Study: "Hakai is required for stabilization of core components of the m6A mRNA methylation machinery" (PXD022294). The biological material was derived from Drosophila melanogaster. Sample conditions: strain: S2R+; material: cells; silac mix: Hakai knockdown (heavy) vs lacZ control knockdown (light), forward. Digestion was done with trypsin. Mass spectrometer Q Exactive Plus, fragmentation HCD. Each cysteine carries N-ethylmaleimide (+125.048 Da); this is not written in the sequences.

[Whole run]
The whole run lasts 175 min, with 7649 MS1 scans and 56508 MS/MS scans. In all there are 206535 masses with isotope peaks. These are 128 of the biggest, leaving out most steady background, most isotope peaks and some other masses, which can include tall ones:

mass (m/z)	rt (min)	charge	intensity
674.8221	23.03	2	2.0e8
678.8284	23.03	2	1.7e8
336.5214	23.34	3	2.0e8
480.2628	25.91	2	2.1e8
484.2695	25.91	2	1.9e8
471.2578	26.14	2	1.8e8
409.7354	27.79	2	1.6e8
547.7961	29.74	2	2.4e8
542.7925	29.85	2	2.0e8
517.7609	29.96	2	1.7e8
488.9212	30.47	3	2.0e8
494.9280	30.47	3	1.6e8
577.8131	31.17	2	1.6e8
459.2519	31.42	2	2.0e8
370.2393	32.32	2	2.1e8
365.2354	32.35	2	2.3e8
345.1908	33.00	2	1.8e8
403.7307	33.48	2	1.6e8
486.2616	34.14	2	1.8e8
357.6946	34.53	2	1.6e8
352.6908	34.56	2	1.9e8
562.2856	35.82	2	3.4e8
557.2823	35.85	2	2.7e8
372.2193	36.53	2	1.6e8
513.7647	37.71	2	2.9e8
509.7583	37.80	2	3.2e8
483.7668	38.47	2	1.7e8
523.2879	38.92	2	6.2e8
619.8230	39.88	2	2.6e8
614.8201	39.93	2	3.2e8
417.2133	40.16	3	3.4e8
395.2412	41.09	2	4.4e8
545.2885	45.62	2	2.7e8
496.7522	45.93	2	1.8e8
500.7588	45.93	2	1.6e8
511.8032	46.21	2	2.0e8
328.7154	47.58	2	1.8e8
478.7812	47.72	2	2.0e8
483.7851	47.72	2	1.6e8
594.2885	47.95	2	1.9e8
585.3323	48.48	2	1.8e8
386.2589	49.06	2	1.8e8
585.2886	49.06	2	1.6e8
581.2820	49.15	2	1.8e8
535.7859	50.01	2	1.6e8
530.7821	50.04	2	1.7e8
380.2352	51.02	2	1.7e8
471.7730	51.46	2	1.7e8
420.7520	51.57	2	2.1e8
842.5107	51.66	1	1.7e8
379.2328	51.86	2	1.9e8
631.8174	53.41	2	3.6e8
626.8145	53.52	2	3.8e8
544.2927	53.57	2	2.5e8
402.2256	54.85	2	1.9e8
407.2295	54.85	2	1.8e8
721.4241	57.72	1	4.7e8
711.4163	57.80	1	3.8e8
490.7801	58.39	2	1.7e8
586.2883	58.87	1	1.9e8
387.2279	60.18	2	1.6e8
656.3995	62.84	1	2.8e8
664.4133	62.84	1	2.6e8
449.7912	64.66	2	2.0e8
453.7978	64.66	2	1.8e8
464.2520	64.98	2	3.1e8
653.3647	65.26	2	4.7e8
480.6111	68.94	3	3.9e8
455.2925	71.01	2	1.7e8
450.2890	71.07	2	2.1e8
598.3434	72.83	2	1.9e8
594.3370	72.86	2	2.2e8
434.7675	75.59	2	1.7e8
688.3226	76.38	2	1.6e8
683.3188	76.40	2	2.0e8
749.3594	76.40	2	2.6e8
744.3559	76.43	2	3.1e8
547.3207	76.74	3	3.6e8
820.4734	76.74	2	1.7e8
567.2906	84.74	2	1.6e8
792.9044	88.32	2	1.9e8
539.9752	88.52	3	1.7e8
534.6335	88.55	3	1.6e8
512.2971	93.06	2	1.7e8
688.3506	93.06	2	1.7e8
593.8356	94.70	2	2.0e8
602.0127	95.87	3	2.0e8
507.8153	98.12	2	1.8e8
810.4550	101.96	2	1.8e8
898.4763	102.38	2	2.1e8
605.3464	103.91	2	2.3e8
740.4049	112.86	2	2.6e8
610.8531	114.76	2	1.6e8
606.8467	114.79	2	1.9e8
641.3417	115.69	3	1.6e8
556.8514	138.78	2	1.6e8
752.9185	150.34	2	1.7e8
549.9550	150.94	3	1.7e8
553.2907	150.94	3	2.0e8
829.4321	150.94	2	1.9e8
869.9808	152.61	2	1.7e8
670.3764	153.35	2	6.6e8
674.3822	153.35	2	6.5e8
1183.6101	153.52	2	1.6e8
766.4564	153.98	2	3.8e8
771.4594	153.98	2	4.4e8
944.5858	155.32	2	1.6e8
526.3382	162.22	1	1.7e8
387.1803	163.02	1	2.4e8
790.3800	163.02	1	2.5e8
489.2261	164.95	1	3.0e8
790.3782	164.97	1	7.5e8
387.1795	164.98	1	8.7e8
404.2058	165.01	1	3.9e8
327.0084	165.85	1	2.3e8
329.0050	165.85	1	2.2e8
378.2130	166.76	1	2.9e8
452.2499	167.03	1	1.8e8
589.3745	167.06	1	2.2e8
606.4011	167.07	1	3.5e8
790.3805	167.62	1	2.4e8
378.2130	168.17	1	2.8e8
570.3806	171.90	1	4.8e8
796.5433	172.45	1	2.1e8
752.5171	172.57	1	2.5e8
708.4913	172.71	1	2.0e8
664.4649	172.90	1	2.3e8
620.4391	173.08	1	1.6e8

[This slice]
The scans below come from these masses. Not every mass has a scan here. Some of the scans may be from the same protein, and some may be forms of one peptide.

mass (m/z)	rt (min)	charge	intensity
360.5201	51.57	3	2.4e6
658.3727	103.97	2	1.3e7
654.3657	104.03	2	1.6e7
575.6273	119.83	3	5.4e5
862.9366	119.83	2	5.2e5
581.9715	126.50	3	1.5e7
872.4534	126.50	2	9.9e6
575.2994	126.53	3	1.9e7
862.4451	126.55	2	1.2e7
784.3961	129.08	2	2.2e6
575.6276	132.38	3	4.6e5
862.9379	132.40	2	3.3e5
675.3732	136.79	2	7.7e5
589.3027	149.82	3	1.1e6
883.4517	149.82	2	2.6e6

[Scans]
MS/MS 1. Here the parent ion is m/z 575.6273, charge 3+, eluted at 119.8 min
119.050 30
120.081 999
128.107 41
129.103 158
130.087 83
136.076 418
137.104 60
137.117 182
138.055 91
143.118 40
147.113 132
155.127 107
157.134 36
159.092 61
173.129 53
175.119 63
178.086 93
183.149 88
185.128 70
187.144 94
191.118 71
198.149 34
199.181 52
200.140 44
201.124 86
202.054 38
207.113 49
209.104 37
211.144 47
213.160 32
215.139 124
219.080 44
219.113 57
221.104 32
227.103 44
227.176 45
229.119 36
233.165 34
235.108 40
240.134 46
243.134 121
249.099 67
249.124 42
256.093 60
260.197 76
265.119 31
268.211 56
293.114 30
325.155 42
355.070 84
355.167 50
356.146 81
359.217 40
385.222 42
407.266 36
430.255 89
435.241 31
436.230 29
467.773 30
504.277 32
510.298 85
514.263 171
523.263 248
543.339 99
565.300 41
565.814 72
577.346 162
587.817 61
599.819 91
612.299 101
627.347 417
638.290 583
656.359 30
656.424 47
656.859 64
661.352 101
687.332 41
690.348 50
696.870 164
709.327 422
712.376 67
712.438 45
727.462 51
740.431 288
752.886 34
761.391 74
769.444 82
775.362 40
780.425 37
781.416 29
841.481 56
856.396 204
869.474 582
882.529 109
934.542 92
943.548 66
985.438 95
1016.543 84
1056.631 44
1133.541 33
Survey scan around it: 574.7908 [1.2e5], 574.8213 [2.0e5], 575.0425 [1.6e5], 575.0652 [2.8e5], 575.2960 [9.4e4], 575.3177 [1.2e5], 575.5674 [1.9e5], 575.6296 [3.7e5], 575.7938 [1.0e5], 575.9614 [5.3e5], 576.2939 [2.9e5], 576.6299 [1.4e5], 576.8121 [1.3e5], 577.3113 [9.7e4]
Sequence: RLDEILEFAN(deam)SNFR (0.99)
Protein: Leukotriene A(4) hydrolase (pepCG10602, Q9VJ39)
Peak labels: 175.119 (y1); 436.230 (y3); 523.263 (y4); 638.290 (y5); 709.327 (y6); 355.167 (y6^2+); 856.396 (y7); 985.438 (y8); 385.222 (b3); 514.263 (b4); 627.347 (b5); 740.431 (b6); 869.474 (b7); 435.241 (b7^2+); 1016.543 (b8); 249.124 (b4-17^2+); 712.438 (a6); 841.481 (a7); 191.118 (int FA-28); 199.181 (int IL-28); 201.124 (int LD-28); 215.139 (int EI-28); 219.113 (int FA); 227.176 (int IL); 229.119 (int LD); 243.134 (int EI); 120.081 (immonium F)

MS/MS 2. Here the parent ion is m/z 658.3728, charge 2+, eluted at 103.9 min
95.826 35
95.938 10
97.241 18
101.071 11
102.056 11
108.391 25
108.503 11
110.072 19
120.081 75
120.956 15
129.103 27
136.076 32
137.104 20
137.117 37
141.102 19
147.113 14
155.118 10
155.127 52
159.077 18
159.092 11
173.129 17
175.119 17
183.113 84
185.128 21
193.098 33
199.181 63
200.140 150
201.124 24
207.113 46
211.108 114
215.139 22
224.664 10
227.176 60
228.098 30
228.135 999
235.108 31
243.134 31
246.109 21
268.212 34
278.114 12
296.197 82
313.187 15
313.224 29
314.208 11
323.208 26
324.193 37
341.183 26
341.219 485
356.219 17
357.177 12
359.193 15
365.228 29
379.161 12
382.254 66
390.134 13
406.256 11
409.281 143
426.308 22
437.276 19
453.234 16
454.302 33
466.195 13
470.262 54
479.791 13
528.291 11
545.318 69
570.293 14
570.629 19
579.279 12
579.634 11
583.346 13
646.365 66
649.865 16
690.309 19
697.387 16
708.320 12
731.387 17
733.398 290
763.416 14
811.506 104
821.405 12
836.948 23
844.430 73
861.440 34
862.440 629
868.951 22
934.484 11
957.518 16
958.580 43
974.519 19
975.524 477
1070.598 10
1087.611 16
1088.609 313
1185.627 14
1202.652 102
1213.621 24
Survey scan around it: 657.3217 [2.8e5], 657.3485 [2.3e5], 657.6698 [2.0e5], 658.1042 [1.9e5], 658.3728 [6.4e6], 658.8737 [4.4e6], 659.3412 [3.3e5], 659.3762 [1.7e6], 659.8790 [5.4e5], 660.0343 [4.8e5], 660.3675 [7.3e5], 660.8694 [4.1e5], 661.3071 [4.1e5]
Sequence: INLLESTYNLK(+8) (0.99)
Protein: Leukotriene A(4) hydrolase (pepCG10602, Q9VJ39)
Peak labels: 155.127 (y1); 268.212 (y2); 382.254 (y3); 545.318 (y4); 646.365 (y5); 733.398 (y6); 862.440 (y7); 975.524 (y8); 1088.609 (y9); 1202.652 (y10); 228.135 (b2); 341.219 (b3); 454.302 (b4); 583.346 (b5); 934.484 (b8); 137.117 (y1-18); 365.228 (y3-17); 528.291 (y4-17); 844.430 (y7-18); 957.518 (y8-18); 1070.598 (y9-18); 1185.627 (y10-17); 211.108 (b2-17); 323.208 (b3-18); 324.193 (b3-17); 437.276 (b4-17); 200.140 (a2); 313.224 (a3); 426.308 (a4); 649.865 (parent-17^2+); 199.181 (int LL-28); 215.139 (int LE-28); 227.176 (int LL); 243.134 (int LE); 278.114 (int YN); 356.219 (int LLE); 379.161 (int TYN); 466.195 (int STYN); 470.262 (int NLLE); 102.056 (immonium E); 136.076 (immonium Y)

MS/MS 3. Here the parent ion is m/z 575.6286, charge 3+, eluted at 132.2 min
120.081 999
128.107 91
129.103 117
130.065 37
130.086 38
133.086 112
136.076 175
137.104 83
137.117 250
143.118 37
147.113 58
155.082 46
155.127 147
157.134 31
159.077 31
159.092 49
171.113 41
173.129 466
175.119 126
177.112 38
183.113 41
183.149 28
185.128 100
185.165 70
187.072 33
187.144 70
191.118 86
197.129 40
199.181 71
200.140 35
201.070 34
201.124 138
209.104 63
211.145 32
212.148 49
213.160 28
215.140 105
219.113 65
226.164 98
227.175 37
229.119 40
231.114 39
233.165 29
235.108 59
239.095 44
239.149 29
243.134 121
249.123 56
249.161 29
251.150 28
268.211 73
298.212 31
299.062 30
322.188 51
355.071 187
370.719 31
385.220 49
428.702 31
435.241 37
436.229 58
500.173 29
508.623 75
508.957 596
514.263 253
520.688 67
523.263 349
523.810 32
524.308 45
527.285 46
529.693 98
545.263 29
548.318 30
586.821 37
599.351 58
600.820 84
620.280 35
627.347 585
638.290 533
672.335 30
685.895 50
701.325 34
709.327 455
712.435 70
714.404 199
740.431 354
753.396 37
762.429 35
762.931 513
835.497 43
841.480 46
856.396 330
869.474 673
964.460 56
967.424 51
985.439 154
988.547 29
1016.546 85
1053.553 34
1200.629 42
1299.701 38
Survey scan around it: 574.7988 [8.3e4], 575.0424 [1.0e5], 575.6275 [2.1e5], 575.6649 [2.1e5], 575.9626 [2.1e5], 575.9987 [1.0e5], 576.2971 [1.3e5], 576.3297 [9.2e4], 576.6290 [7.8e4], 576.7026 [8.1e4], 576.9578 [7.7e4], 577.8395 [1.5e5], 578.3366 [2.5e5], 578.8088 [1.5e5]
The same precursor as scan 1, but 12 min later. Recurring here: that scan's b8, y1, y3, y4, y5, y6, y7 and y8.
Sequence: RLDEILEFAN(deam)SNFR (0.99)
Protein: Leukotriene A(4) hydrolase (pepCG10602, Q9VJ39)
Peak labels: 175.119 (y1); 322.188 (y2); 436.229 (y3); 523.263 (y4); 638.290 (y5); 709.327 (y6); 856.396 (y7); 428.702 (y7^2+); 985.439 (y8); 385.220 (b3); 514.263 (b4); 627.347 (b5); 740.431 (b6); 370.719 (b6^2+); 869.474 (b7); 435.241 (b7^2+); 1016.546 (b8); 620.280 (y5-18); 967.424 (y8-18); 249.123 (b4-17^2+); 599.351 (a5); 712.435 (a6); 841.480 (a7); 988.547 (a8); 159.077 (int AN(deam)-28); 187.072 (int AN(deam)); 191.118 (int FA-28); 199.181 (int IL-28); 201.124 (int LD-28); 215.140 (int EI-28); 219.113 (int FA); 227.175 (int IL); 229.119 (int LD); 243.134 (int EI); 120.081 (immonium F)

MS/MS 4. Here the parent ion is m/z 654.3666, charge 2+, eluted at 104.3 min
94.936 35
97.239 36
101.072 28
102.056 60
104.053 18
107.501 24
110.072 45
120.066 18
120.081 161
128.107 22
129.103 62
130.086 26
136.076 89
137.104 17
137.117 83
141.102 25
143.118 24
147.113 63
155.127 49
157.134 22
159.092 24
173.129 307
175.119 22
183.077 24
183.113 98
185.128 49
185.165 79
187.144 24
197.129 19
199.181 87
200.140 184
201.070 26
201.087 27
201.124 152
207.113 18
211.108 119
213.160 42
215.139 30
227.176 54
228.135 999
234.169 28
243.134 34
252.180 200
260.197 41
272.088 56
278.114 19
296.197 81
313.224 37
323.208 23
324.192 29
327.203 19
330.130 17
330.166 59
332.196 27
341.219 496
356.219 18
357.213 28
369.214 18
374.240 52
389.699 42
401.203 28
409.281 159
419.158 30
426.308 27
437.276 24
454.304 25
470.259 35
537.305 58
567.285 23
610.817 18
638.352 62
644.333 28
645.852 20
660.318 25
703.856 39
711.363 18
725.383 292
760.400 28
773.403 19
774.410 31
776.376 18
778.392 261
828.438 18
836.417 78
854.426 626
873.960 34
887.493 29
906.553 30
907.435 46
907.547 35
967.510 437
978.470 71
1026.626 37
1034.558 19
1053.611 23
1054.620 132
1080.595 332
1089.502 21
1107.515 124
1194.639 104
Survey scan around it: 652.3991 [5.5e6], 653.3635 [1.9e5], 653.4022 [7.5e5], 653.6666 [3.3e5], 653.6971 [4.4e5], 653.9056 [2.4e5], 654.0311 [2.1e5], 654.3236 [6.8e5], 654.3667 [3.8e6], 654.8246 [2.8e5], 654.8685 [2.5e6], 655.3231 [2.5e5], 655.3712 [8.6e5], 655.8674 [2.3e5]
Relative to scan 2, the neutral mass is about 8.01 Da lighter. Recurring here: that scan's b2, b3 and b4. Shifted by that mass: scan 2's y1 to 147.113, y2 to 260.197, y3 to 374.240, y4 to 537.305, y5 to 638.352.
Sequence: INLLESTYNLK (0.99)
Protein: Leukotriene A(4) hydrolase (pepCG10602, Q9VJ39)
Peak labels: 147.113 (y1); 260.197 (y2); 374.240 (y3); 537.305 (y4); 638.352 (y5); 725.383 (y6); 854.426 (y7); 967.510 (y8); 1080.595 (y9); 1194.639 (y10); 228.135 (b2); 341.219 (b3); 454.304 (b4); 129.103 (y1-18); 130.086 (y1-17); 357.213 (y3-17); 836.417 (y7-18); 211.108 (b2-17); 323.208 (b3-18); 324.192 (b3-17); 437.276 (b4-17); 200.140 (a2); 313.224 (a3); 426.308 (a4); 645.852 (parent-17^2+); 199.181 (int LL-28); 215.139 (int LE-28); 227.176 (int LL); 243.134 (int LE); 278.114 (int YN); 330.166 (int LES); 356.219 (int LLE); 470.259 (int NLLE); 102.056 (immonium E); 136.076 (immonium Y)

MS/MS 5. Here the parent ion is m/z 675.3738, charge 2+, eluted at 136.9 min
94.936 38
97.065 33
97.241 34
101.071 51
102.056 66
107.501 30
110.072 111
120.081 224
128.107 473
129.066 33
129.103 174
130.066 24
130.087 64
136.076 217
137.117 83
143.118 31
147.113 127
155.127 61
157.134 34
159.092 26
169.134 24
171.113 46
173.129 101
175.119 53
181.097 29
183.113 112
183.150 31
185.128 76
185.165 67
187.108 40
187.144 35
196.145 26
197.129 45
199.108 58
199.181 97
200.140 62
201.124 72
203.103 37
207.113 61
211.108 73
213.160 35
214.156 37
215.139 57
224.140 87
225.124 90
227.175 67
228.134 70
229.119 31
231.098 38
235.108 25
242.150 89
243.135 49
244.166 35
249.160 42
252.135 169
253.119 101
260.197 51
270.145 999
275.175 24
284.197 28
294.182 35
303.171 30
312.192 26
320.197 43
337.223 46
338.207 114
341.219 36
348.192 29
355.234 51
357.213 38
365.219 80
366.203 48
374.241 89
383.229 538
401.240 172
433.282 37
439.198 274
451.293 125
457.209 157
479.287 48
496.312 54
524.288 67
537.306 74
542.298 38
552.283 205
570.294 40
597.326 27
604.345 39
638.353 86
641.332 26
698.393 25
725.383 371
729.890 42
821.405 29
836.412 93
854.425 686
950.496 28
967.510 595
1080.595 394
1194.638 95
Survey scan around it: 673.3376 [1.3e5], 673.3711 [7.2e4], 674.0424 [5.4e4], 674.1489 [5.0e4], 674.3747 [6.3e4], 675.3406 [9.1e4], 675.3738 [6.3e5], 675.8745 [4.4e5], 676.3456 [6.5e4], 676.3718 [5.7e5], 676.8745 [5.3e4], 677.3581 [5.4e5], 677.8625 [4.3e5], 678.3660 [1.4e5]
Sequence: (ac)-INLLESTYNLK (0.45)
Protein: Leukotriene A(4) hydrolase (pepCG10602, Q9VJ39), if the peptide is right
Peak labels: 147.113 (y1); 260.197 (y2); 374.241 (y3); 537.306 (y4); 638.353 (y5); 725.383 (y6); 854.425 (y7); 967.510 (y8); 1080.595 (y9); 1194.638 (y10); 270.145 (b2); 383.229 (b3); 496.312 (b4); 129.103 (y1-18); 130.087 (y1-17); 357.213 (y3-17); 836.412 (y7-18); 252.135 (b2-18); 253.119 (b2-17); 365.219 (b3-18); 366.203 (b3-17); 479.287 (b4-17); 128.107 (a1); 242.150 (a2); 355.234 (a3); 199.181 (int LL-28); 200.140 (int NL-28); 215.139 (int LE-28); 225.124 (int LE-18); 227.175 (int LL); 228.134 (int NL); 243.135 (int LE); 341.219 (int NLL); 102.056 (immonium E); 136.076 (immonium Y)

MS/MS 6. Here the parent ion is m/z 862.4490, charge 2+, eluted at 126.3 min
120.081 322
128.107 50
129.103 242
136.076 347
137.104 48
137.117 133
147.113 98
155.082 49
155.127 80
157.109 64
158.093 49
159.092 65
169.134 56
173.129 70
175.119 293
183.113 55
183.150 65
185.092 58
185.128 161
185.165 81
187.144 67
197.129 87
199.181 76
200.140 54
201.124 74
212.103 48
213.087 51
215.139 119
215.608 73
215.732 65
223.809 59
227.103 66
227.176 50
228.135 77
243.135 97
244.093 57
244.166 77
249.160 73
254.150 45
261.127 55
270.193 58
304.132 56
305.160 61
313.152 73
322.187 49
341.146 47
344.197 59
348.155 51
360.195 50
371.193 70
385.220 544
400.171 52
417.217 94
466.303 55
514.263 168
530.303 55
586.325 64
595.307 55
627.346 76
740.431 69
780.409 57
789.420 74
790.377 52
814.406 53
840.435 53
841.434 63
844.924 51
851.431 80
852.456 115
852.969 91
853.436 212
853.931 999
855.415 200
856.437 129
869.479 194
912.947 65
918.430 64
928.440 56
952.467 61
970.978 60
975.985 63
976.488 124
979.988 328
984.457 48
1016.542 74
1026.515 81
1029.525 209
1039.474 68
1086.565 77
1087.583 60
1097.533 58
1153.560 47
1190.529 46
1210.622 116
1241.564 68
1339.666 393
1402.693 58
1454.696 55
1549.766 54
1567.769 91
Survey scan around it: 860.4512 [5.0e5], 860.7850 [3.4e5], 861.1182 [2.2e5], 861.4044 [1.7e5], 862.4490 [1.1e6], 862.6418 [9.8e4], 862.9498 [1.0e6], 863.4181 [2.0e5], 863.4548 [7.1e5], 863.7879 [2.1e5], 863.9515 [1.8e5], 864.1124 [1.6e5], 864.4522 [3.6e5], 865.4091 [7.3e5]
Against scan 1, this peptide measures about 0.98 Da lighter. Recurring here: scan 1's b3, b4, b5, b6, b7, b8 and y1. Shifted by that mass: scan 1's y7 to 855.415, y8 to 984.457.
Sequence: RLDEILEFANSNFR (0.90)
Protein: Leukotriene A(4) hydrolase (pepCG10602, Q9VJ39)
Peak labels: 175.119 (y1); 322.187 (y2); 855.415 (y7); 984.457 (y8); 1097.533 (y9); 1210.622 (y10); 1339.666 (y11); 1454.696 (y12); 1567.769 (y13); 270.193 (b2); 385.220 (b3); 514.263 (b4); 627.346 (b5); 740.431 (b6); 869.479 (b7); 1016.542 (b8); 1087.583 (b9); 1402.693 (b12); 1549.766 (b13); 157.109 (y1-18); 158.093 (y1-17); 305.160 (y2-17); 853.436 (parent-18^2+); 853.931 (parent-17^2+); 199.181 (int IL-28); 215.139 (int EI-28); 227.176 (int IL); 243.135 (int EI); 348.155 (int EFA); 120.081 (immonium F)

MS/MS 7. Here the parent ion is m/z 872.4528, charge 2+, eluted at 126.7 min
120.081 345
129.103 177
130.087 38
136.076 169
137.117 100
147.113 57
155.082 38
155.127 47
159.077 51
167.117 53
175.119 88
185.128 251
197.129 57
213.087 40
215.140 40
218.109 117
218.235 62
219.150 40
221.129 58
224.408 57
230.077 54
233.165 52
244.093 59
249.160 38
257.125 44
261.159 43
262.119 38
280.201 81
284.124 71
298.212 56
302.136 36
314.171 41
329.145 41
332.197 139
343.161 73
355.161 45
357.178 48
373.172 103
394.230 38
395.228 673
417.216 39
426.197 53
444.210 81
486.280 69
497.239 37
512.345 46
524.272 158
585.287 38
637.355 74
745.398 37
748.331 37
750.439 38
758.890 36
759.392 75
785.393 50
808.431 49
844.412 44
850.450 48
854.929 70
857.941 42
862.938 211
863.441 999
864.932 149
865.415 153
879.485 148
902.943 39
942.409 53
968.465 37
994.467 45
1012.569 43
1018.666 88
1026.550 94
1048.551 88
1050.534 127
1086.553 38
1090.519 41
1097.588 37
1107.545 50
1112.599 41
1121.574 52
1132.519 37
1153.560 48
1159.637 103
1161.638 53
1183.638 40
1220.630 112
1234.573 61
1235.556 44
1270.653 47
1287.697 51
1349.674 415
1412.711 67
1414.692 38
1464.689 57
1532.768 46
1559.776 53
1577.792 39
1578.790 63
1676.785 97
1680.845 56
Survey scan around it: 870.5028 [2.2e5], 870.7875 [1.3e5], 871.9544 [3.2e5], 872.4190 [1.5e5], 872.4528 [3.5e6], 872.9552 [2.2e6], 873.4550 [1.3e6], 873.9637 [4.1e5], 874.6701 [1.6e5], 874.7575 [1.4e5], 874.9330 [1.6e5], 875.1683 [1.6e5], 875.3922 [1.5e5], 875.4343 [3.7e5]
Sequence: R(+10)LDEILEFANSNFR(+10) (0.99)
Protein: Leukotriene A(4) hydrolase (pepCG10602, Q9VJ39)
Peak labels: 185.128 (y1); 332.197 (y2); 865.415 (y7); 994.467 (y8); 1107.545 (y9); 1220.630 (y10); 1349.674 (y11); 1464.689 (y12); 1577.792 (y13); 280.201 (b2); 395.228 (b3); 524.272 (b4); 637.355 (b5); 750.439 (b6); 879.485 (b7); 1026.550 (b8); 1097.588 (b9); 1412.711 (b12); 1559.776 (b13); 167.117 (y1-18); 1090.519 (y9-17); 863.441 (parent-18^2+); 262.119 (int NF); 120.081 (immonium F); 1578.790 (y13 isotope)

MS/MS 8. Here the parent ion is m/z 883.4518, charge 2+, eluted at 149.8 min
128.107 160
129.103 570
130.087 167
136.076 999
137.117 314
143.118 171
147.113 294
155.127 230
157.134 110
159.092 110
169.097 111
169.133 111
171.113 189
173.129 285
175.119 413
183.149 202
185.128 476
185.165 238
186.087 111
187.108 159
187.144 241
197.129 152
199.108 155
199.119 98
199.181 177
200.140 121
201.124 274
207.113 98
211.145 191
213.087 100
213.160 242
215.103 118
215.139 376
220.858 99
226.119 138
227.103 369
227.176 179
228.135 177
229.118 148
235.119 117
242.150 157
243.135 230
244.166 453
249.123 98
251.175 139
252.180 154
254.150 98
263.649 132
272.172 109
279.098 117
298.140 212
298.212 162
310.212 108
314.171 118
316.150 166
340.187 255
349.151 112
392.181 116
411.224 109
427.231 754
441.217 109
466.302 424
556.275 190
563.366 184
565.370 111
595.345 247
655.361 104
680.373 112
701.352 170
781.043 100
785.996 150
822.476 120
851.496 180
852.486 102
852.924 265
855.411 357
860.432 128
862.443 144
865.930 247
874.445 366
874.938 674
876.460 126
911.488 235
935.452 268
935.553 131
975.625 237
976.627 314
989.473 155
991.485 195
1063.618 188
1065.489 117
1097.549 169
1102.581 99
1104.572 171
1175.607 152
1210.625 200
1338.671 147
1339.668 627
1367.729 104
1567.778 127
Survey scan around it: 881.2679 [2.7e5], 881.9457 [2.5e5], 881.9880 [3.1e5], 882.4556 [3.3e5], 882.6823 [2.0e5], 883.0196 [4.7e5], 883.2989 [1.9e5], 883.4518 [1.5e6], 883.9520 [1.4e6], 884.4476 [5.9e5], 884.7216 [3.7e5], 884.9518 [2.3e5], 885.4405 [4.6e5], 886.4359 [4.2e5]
Sequence: (ac)-RLDEILEFANSNFR (0.40)
Protein: Leukotriene A(4) hydrolase (pepCG10602, Q9VJ39), if the peptide is right
Peak labels: 175.119 (y1); 855.411 (y7); 1097.549 (y9); 1210.625 (y10); 1339.668 (y11); 1567.778 (y13); 199.119 (b1); 427.231 (b3); 556.275 (b4); 911.488 (b7); 874.445 (parent-18^2+); 874.938 (parent-17^2+); 349.151 (int SNF)

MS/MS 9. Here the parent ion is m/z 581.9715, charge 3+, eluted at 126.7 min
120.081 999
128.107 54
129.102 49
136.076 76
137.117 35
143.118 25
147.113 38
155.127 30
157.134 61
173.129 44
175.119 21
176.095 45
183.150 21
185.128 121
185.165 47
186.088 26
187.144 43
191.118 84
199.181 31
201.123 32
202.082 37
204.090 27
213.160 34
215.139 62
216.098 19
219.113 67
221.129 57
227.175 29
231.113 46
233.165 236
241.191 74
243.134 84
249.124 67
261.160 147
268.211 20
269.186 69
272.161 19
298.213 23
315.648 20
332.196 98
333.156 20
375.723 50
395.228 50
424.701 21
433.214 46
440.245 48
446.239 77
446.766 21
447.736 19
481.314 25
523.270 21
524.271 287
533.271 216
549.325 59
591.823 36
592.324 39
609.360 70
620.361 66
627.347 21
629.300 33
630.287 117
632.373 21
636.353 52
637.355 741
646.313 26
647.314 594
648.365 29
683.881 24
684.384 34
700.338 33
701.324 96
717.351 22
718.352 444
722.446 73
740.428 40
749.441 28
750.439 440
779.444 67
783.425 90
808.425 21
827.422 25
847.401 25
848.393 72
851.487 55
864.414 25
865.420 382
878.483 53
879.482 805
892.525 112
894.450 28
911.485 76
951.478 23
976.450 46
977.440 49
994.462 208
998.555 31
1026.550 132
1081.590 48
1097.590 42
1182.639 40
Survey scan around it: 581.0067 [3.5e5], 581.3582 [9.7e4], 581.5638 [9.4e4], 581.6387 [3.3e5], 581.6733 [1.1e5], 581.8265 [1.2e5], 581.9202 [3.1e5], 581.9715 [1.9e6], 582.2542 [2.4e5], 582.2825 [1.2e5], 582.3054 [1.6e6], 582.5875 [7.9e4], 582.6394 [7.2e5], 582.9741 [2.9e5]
Same neutral mass as scan 7, at another charge and at about the same time. Shared peaks include that scan's b6, b7, b8, b9, y1, y2, y7 and y8.
Sequence: R(+10)LDEILEFANSNFR(+10) (0.99)
Protein: Leukotriene A(4) hydrolase (pepCG10602, Q9VJ39)
Peak labels: 185.128 (y1); 332.196 (y2); 446.239 (y3); 533.271 (y4); 647.314 (y5); 718.352 (y6); 865.420 (y7); 433.214 (y7^2+); 994.462 (y8); 395.228 (b3); 524.271 (b4); 637.355 (b5); 750.439 (b6); 375.723 (b6^2+); 879.482 (b7); 440.245 (b7^2+); 1026.550 (b8); 1097.590 (b9); 629.300 (y5-18); 630.287 (y5-17); 315.648 (y5-17^2+); 700.338 (y6-18); 701.324 (y6-17); 848.393 (y7-17); 424.701 (y7-17^2+); 976.450 (y8-18); 977.440 (y8-17); 609.360 (a5); 722.446 (a6); 851.487 (a7); 998.555 (a8); 186.088 (int AN); 191.118 (int FA-28); 199.181 (int IL-28); 202.082 (int NS); 215.139 (int EI-28); 219.113 (int FA); 227.175 (int IL); 243.134 (int EI); 333.156 (int FAN); 120.081 (immonium F)

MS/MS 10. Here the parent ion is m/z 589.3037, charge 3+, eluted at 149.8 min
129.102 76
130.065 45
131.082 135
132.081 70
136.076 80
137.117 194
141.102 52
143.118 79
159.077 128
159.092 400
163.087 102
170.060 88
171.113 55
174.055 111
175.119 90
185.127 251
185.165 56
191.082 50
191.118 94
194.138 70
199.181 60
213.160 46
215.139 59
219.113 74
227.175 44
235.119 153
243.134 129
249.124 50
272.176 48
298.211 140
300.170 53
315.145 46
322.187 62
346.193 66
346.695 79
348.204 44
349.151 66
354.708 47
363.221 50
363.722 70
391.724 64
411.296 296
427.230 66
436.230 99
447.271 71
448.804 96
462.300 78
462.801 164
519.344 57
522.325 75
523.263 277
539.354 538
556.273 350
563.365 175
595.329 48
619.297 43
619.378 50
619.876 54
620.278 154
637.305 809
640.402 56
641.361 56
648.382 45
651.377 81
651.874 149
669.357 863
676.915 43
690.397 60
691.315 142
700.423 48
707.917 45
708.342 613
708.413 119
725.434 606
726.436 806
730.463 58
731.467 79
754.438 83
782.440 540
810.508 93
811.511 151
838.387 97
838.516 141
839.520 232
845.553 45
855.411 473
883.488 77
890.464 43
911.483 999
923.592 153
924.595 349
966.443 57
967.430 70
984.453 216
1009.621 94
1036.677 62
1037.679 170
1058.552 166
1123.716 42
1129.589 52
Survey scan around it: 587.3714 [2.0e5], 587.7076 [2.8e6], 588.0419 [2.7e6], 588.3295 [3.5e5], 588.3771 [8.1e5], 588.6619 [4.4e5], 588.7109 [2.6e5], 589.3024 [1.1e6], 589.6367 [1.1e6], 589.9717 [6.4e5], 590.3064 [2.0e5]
Relative to scan 6, the neutral mass is about 42.01 Da heavier. The peaks in common include that scan's y1, y2, y7 and y8. Shifted by that mass: scan 6's b3 to 427.230, b4 to 556.273, b5 to 669.357, b6 to 782.440, b7 to 911.483.
Sequence: (ac)-RLDEILEFANSNFR (0.70)
Protein: Leukotriene A(4) hydrolase (pepCG10602, Q9VJ39), if the peptide is right
Peak labels: 175.119 (y1); 322.187 (y2); 436.230 (y3); 523.263 (y4); 637.305 (y5); 708.342 (y6); 855.411 (y7); 984.453 (y8); 427.230 (b3); 556.273 (b4); 669.357 (b5); 782.440 (b6); 391.724 (b6^2+); 911.483 (b7); 1058.552 (b8); 1129.589 (b9); 619.297 (y5-18); 620.278 (y5-17); 691.315 (y6-17); 838.387 (y7-17); 966.443 (y8-18); 967.430 (y8-17); 641.361 (a5); 883.488 (a7); 191.118 (int FA-28); 199.181 (int IL-28); 215.139 (int EI-28); 219.113 (int FA); 227.175 (int IL); 243.134 (int EI); 349.151 (int SNF)

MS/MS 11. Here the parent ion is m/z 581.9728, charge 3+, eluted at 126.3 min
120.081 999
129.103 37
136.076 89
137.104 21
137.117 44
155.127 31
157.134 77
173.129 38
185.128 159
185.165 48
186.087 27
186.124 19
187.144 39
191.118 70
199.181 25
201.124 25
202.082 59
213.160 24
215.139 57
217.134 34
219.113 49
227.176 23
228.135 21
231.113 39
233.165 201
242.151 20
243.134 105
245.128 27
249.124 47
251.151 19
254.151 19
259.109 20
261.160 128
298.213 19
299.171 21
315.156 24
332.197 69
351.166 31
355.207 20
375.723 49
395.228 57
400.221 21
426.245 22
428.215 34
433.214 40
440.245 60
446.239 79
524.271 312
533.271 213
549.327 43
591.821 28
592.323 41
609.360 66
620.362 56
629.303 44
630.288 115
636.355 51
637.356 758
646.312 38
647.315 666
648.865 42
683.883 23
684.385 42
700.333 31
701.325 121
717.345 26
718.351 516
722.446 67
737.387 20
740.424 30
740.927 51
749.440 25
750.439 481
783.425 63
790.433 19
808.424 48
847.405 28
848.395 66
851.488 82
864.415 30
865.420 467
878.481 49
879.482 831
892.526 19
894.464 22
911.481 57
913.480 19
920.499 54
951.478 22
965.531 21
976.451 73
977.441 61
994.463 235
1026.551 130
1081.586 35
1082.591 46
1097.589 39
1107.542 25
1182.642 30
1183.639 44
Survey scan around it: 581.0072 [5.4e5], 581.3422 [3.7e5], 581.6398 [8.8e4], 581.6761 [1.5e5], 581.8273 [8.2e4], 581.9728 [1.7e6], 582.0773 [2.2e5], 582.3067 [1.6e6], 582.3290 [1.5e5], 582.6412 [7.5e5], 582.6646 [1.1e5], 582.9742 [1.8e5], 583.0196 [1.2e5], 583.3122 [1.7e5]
The same precursor as scan 9 and at about the same time. Recurring here: that scan's y2, y3, y4, y5, y6, y7, y7^2+ and y8.
Sequence: R(+10)LDEILEFANSNFR(+10) (0.99)
Protein: Leukotriene A(4) hydrolase (pepCG10602, Q9VJ39)
Peak labels: 185.128 (y1); 332.197 (y2); 446.239 (y3); 533.271 (y4); 647.315 (y5); 718.351 (y6); 865.420 (y7); 433.214 (y7^2+); 994.463 (y8); 1107.542 (y9); 395.228 (b3); 524.271 (b4); 637.356 (b5); 750.439 (b6); 375.723 (b6^2+); 879.482 (b7); 440.245 (b7^2+); 1026.551 (b8); 1097.589 (b9); 629.303 (y5-18); 630.288 (y5-17); 315.156 (y5-18^2+); 701.325 (y6-17); 351.166 (y6-17^2+); 847.405 (y7-18); 848.395 (y7-17); 976.451 (y8-18); 977.441 (y8-17); 609.360 (a5); 722.446 (a6); 851.488 (a7); 186.087 (int AN); 191.118 (int FA-28); 199.181 (int IL-28); 202.082 (int NS); 215.139 (int EI-28); 219.113 (int FA); 227.176 (int IL); 243.134 (int EI); 120.081 (immonium F)

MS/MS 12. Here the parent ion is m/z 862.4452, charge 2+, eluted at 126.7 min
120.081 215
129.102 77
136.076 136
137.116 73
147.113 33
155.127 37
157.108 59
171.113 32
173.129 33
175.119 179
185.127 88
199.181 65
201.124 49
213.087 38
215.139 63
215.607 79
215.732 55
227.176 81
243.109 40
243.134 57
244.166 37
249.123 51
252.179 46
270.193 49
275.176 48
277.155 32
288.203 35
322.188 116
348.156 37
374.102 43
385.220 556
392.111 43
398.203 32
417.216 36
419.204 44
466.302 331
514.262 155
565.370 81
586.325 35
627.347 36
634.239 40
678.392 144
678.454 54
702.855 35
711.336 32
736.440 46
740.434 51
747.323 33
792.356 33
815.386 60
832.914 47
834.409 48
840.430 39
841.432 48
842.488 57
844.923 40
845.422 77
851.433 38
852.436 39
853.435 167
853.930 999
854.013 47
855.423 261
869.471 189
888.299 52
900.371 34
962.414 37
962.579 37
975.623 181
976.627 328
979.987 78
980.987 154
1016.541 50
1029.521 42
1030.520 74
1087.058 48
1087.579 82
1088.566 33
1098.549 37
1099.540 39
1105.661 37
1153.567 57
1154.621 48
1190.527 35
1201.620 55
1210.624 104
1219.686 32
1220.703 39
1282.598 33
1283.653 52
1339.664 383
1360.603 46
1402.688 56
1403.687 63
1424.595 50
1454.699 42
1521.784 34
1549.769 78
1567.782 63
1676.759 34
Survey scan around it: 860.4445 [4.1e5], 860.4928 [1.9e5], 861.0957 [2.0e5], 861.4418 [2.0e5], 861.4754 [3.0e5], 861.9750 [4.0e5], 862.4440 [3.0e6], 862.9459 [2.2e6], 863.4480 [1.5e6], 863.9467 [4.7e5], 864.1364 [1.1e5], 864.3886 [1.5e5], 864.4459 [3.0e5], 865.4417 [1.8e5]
The same precursor as scan 6 and at about the same time. Recurring here: scan 6's b12, b13, y1, y2, y10, y11, y12 and y13.
Sequence: RLDEILEFANSNFR (0.99)
Protein: Leukotriene A(4) hydrolase (pepCG10602, Q9VJ39)
Peak labels: 175.119 (y1); 322.188 (y2); 1210.624 (y10); 1339.664 (y11); 1454.699 (y12); 1567.782 (y13); 270.193 (b2); 385.220 (b3); 514.262 (b4); 627.347 (b5); 740.434 (b6); 869.471 (b7); 1016.541 (b8); 1087.579 (b9); 1201.620 (b10); 1402.688 (b12); 1549.769 (b13); 157.108 (y1-18); 419.204 (y3-17); 252.179 (b2-18); 853.435 (parent-18^2+); 853.930 (parent-17^2+); 199.181 (int IL-28); 215.139 (int EI-28); 227.176 (int IL); 243.134 (int EI); 348.156 (int EFA); 120.081 (immonium F); 1403.687 (b12 isotope)

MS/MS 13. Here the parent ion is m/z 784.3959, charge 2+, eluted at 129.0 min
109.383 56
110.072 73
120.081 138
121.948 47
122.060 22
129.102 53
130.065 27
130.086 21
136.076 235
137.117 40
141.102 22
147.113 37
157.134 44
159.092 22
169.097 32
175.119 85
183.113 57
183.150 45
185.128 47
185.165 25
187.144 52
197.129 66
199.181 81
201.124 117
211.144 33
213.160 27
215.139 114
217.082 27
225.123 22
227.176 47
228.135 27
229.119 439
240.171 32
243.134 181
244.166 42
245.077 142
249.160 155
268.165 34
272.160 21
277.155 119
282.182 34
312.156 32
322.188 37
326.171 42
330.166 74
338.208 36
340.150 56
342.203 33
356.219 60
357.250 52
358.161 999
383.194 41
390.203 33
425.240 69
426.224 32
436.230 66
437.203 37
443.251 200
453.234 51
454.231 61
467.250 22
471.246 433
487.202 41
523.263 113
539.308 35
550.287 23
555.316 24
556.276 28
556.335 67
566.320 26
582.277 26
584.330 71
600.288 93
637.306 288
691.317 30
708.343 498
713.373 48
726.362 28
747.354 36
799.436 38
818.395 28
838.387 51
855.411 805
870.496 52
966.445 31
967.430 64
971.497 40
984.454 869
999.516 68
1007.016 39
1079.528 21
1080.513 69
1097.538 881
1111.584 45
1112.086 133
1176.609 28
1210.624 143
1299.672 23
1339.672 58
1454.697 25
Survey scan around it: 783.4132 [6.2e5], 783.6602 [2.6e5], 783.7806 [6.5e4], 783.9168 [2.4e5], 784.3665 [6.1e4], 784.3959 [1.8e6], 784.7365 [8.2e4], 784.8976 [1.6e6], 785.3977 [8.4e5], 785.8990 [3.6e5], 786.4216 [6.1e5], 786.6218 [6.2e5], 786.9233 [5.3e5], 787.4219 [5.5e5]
Relative to scan 12, this peptide measures about 156.10 Da lighter. The peaks in common include that scan's y1, y2, y10, y11 and y12. Shifted by that mass: scan 12's b3 to 229.119 (b2 here), b4 to 358.161 (b3 here), b5 to 471.246 (b4 here), b6 to 584.330 (b5 here), b7 to 713.373 (b6 here).
Sequence: LDEILEFANSNFR (0.99)
Protein: Leukotriene A(4) hydrolase (pepCG10602, Q9VJ39)
Peak labels: 175.119 (y1); 322.188 (y2); 436.230 (y3); 523.263 (y4); 637.306 (y5); 708.343 (y6); 855.411 (y7); 984.454 (y8); 1097.538 (y9); 1210.624 (y10); 1339.672 (y11); 1454.697 (y12); 229.119 (b2); 358.161 (b3); 471.246 (b4); 584.330 (b5); 713.373 (b6); 691.317 (y6-17); 838.387 (y7-17); 966.445 (y8-18); 967.430 (y8-17); 1079.528 (y9-18); 1080.513 (y9-17); 340.150 (b3-18); 453.234 (b4-18); 566.320 (b5-18); 201.124 (a2); 330.166 (a3); 443.251 (a4); 556.335 (a5); 199.181 (int IL-28); 215.139 (int EI-28); 217.082 (int DE-28); 225.123 (int EI-18); 227.176 (int IL); 243.134 (int EI); 245.077 (int DE); 338.208 (int EIL-18); 356.219 (int EIL); 390.203 (int LEF); 120.081 (immonium F)

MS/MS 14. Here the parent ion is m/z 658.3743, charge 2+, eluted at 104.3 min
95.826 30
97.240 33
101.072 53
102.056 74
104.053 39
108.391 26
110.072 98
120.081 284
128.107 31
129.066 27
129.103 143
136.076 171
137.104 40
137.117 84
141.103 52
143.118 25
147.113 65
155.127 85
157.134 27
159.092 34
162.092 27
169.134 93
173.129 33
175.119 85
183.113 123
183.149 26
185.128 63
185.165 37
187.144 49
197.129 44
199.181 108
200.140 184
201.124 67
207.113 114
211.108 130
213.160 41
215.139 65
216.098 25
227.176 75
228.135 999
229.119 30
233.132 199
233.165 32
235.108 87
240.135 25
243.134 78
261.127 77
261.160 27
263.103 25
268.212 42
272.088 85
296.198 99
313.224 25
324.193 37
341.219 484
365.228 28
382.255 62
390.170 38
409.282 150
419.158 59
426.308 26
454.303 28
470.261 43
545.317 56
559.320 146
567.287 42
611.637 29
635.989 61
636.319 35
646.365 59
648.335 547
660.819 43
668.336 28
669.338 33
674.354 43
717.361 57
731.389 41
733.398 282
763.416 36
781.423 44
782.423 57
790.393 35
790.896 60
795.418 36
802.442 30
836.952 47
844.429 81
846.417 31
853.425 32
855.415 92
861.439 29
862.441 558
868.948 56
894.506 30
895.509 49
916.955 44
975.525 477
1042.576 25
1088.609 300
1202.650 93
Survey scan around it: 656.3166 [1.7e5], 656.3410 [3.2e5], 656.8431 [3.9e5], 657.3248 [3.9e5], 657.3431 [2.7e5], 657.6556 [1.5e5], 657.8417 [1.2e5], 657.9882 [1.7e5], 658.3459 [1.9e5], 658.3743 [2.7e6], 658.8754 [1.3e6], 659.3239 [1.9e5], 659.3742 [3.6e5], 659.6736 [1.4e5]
Same precursor as scan 2 and at about the same time. Recurring here: that scan's y3, y4, y5, y6, y7, y8, y9 and y10.
Sequence: INLLESTYNLK(+8) (0.99)
Protein: Leukotriene A(4) hydrolase (pepCG10602, Q9VJ39)
Peak labels: 155.127 (y1); 268.212 (y2); 382.255 (y3); 545.317 (y4); 646.365 (y5); 733.398 (y6); 862.441 (y7); 975.525 (y8); 1088.609 (y9); 1202.650 (y10); 228.135 (b2); 341.219 (b3); 454.303 (b4); 137.117 (y1-18); 365.228 (y3-17); 844.429 (y7-18); 211.108 (b2-17); 324.193 (b3-17); 200.140 (a2); 313.224 (a3); 426.308 (a4); 199.181 (int LL-28); 215.139 (int LE-28); 227.176 (int LL); 243.134 (int LE); 470.261 (int NLLE); 102.056 (immonium E); 136.076 (immonium Y)

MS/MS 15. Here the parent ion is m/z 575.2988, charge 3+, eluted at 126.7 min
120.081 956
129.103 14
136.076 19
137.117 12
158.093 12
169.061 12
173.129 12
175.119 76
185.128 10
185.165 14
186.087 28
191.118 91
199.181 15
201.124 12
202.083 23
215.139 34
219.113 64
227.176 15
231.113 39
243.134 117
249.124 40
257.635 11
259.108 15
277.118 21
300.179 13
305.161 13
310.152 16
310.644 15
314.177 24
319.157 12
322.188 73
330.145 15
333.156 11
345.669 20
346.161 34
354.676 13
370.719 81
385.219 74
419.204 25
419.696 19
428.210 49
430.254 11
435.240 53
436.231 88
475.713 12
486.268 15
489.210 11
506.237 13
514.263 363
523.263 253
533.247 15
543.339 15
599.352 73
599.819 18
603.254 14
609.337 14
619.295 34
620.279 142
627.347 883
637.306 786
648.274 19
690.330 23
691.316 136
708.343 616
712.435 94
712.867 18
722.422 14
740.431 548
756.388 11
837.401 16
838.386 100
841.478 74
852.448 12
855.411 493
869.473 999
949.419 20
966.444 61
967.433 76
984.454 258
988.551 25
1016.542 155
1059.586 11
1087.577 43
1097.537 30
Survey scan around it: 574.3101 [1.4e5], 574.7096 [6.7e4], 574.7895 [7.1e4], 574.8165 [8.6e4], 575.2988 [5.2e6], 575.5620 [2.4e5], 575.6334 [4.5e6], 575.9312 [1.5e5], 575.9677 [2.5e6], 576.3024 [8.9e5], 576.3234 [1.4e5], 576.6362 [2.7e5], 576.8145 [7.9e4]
Same neutral mass as scan 12, at another charge and at about the same time. Shared peaks include that scan's b4, b5, b6, b7, b8, b9, y1 and y2.
Sequence: RLDEILEFANSNFR (0.99)
Protein: Leukotriene A(4) hydrolase (pepCG10602, Q9VJ39)
Peak labels: 175.119 (y1); 322.188 (y2); 436.231 (y3); 523.263 (y4); 637.306 (y5); 319.157 (y5^2+); 708.343 (y6); 354.676 (y6^2+); 855.411 (y7); 428.210 (y7^2+); 984.454 (y8); 1097.537 (y9); 385.219 (b3); 514.263 (b4); 257.635 (b4^2+); 627.347 (b5); 314.177 (b5^2+); 740.431 (b6); 370.719 (b6^2+); 869.473 (b7); 435.240 (b7^2+); 1016.542 (b8); 1087.577 (b9); 158.093 (y1-17); 305.161 (y2-17); 419.204 (y3-17); 506.237 (y4-17); 619.295 (y5-18); 620.279 (y5-17); 310.152 (y5-18^2+); 310.644 (y5-17^2+); 690.330 (y6-18); 691.316 (y6-17); 345.669 (y6-18^2+); 346.161 (y6-17^2+); 837.401 (y7-18); 838.386 (y7-17); 419.696 (y7-17^2+); 966.444 (y8-18); 967.433 (y8-17); 249.124 (b4-17^2+); 609.337 (b5-18); 722.422 (b6-18); 852.448 (b7-17); 486.268 (a4); 599.352 (a5); 712.435 (a6); 841.478 (a7); 988.551 (a8); 1059.586 (a9); 186.087 (int AN); 191.118 (int FA-28); 199.181 (int IL-28); 202.083 (int NS); 215.139 (int EI-28); 219.113 (int FA); 227.176 (int IL); 243.134 (int EI); 259.108 (int EF-18); 277.118 (int EF); 333.156 (int FAN); 120.081 (immonium F)

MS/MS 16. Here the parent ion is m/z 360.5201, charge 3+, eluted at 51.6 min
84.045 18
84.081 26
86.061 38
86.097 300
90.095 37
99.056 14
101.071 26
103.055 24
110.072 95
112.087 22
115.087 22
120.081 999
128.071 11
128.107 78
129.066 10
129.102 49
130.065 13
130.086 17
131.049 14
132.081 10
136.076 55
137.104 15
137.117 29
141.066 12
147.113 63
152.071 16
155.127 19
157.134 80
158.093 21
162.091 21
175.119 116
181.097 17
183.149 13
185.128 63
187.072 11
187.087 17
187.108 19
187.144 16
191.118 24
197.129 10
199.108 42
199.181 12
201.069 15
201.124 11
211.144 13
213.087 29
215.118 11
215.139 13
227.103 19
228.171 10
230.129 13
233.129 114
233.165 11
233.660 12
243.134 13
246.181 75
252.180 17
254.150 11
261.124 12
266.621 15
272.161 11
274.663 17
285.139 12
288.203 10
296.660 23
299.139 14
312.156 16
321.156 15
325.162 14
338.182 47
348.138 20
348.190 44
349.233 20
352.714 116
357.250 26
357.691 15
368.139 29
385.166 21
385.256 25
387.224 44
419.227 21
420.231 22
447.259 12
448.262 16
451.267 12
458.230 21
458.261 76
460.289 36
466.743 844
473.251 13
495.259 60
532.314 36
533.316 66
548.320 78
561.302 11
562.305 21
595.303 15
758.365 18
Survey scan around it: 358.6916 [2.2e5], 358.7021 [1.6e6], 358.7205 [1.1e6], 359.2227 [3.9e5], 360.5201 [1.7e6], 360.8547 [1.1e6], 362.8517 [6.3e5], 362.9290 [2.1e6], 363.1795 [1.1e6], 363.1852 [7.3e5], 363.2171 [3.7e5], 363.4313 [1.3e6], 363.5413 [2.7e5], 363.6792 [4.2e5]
Sequence: FCRPIYR (0.99)
Protein: Leukotriene A(4) hydrolase (pepCG10602, Q9VJ39)
Peak labels: 175.119 (y1); 338.182 (y2); 451.267 (y3); 548.320 (y4); 274.663 (y4^2+); 352.714 (y5^2+); 466.743 (y6^2+); 266.621 (b3^2+); 158.093 (y1-17); 321.156 (y2-17); 458.230 (y6-17^2+); 348.138 (a2); 183.149 (int PI-28); 211.144 (int PI); 385.166 (int CR); 595.303 (int CRPI); 86.097 (immonium L/I); 112.087 (immonium R-17); 120.081 (immonium F); 136.076 (immonium Y)

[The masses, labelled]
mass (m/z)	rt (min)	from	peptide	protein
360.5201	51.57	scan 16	FCRPIYR	Leukotriene A(4) hydrolase (Q9VJ39)
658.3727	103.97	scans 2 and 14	INLLESTYNLK(+8)	Leukotriene A(4) hydrolase (Q9VJ39)
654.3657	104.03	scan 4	INLLESTYNLK	Leukotriene A(4) hydrolase (Q9VJ39)
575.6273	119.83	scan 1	RLDEILEFAN(deam)SNFR	Leukotriene A(4) hydrolase (Q9VJ39)
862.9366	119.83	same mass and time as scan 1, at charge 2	RLDEILEFAN(deam)SNFR	Leukotriene A(4) hydrolase (Q9VJ39)
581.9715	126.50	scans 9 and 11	R(+10)LDEILEFANSNFR(+10)	Leukotriene A(4) hydrolase (Q9VJ39)
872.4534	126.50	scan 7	R(+10)LDEILEFANSNFR(+10)	Leukotriene A(4) hydrolase (Q9VJ39)
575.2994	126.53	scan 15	RLDEILEFANSNFR	Leukotriene A(4) hydrolase (Q9VJ39)
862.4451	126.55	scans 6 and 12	RLDEILEFANSNFR	Leukotriene A(4) hydrolase (Q9VJ39)
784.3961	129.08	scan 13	LDEILEFANSNFR	Leukotriene A(4) hydrolase (Q9VJ39)
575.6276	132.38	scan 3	RLDEILEFAN(deam)SNFR	Leukotriene A(4) hydrolase (Q9VJ39)
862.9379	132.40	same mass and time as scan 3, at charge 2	RLDEILEFAN(deam)SNFR	Leukotriene A(4) hydrolase (Q9VJ39)
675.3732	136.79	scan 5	(ac)-INLLESTYNLK (only a guess)	Leukotriene A(4) hydrolase (Q9VJ39), if the peptide is right
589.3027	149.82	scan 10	(ac)-RLDEILEFANSNFR (uncertain)	Leukotriene A(4) hydrolase (Q9VJ39), if the peptide is right
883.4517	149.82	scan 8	(ac)-RLDEILEFANSNFR (only a guess)	Leukotriene A(4) hydrolase (Q9VJ39), if the peptide is right

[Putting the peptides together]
- Scans 1, 2, 3, 4, 6, 7, 9, 11, 12, 13, 14, 15 and 16: 4 peptides of Leukotriene A(4) hydrolase (pepCG10602, Q9VJ39). These scans cover residues 591-601, 624-637 and 640-646 of its 684 residues. Scans 5, 8 and 10 may belong here too.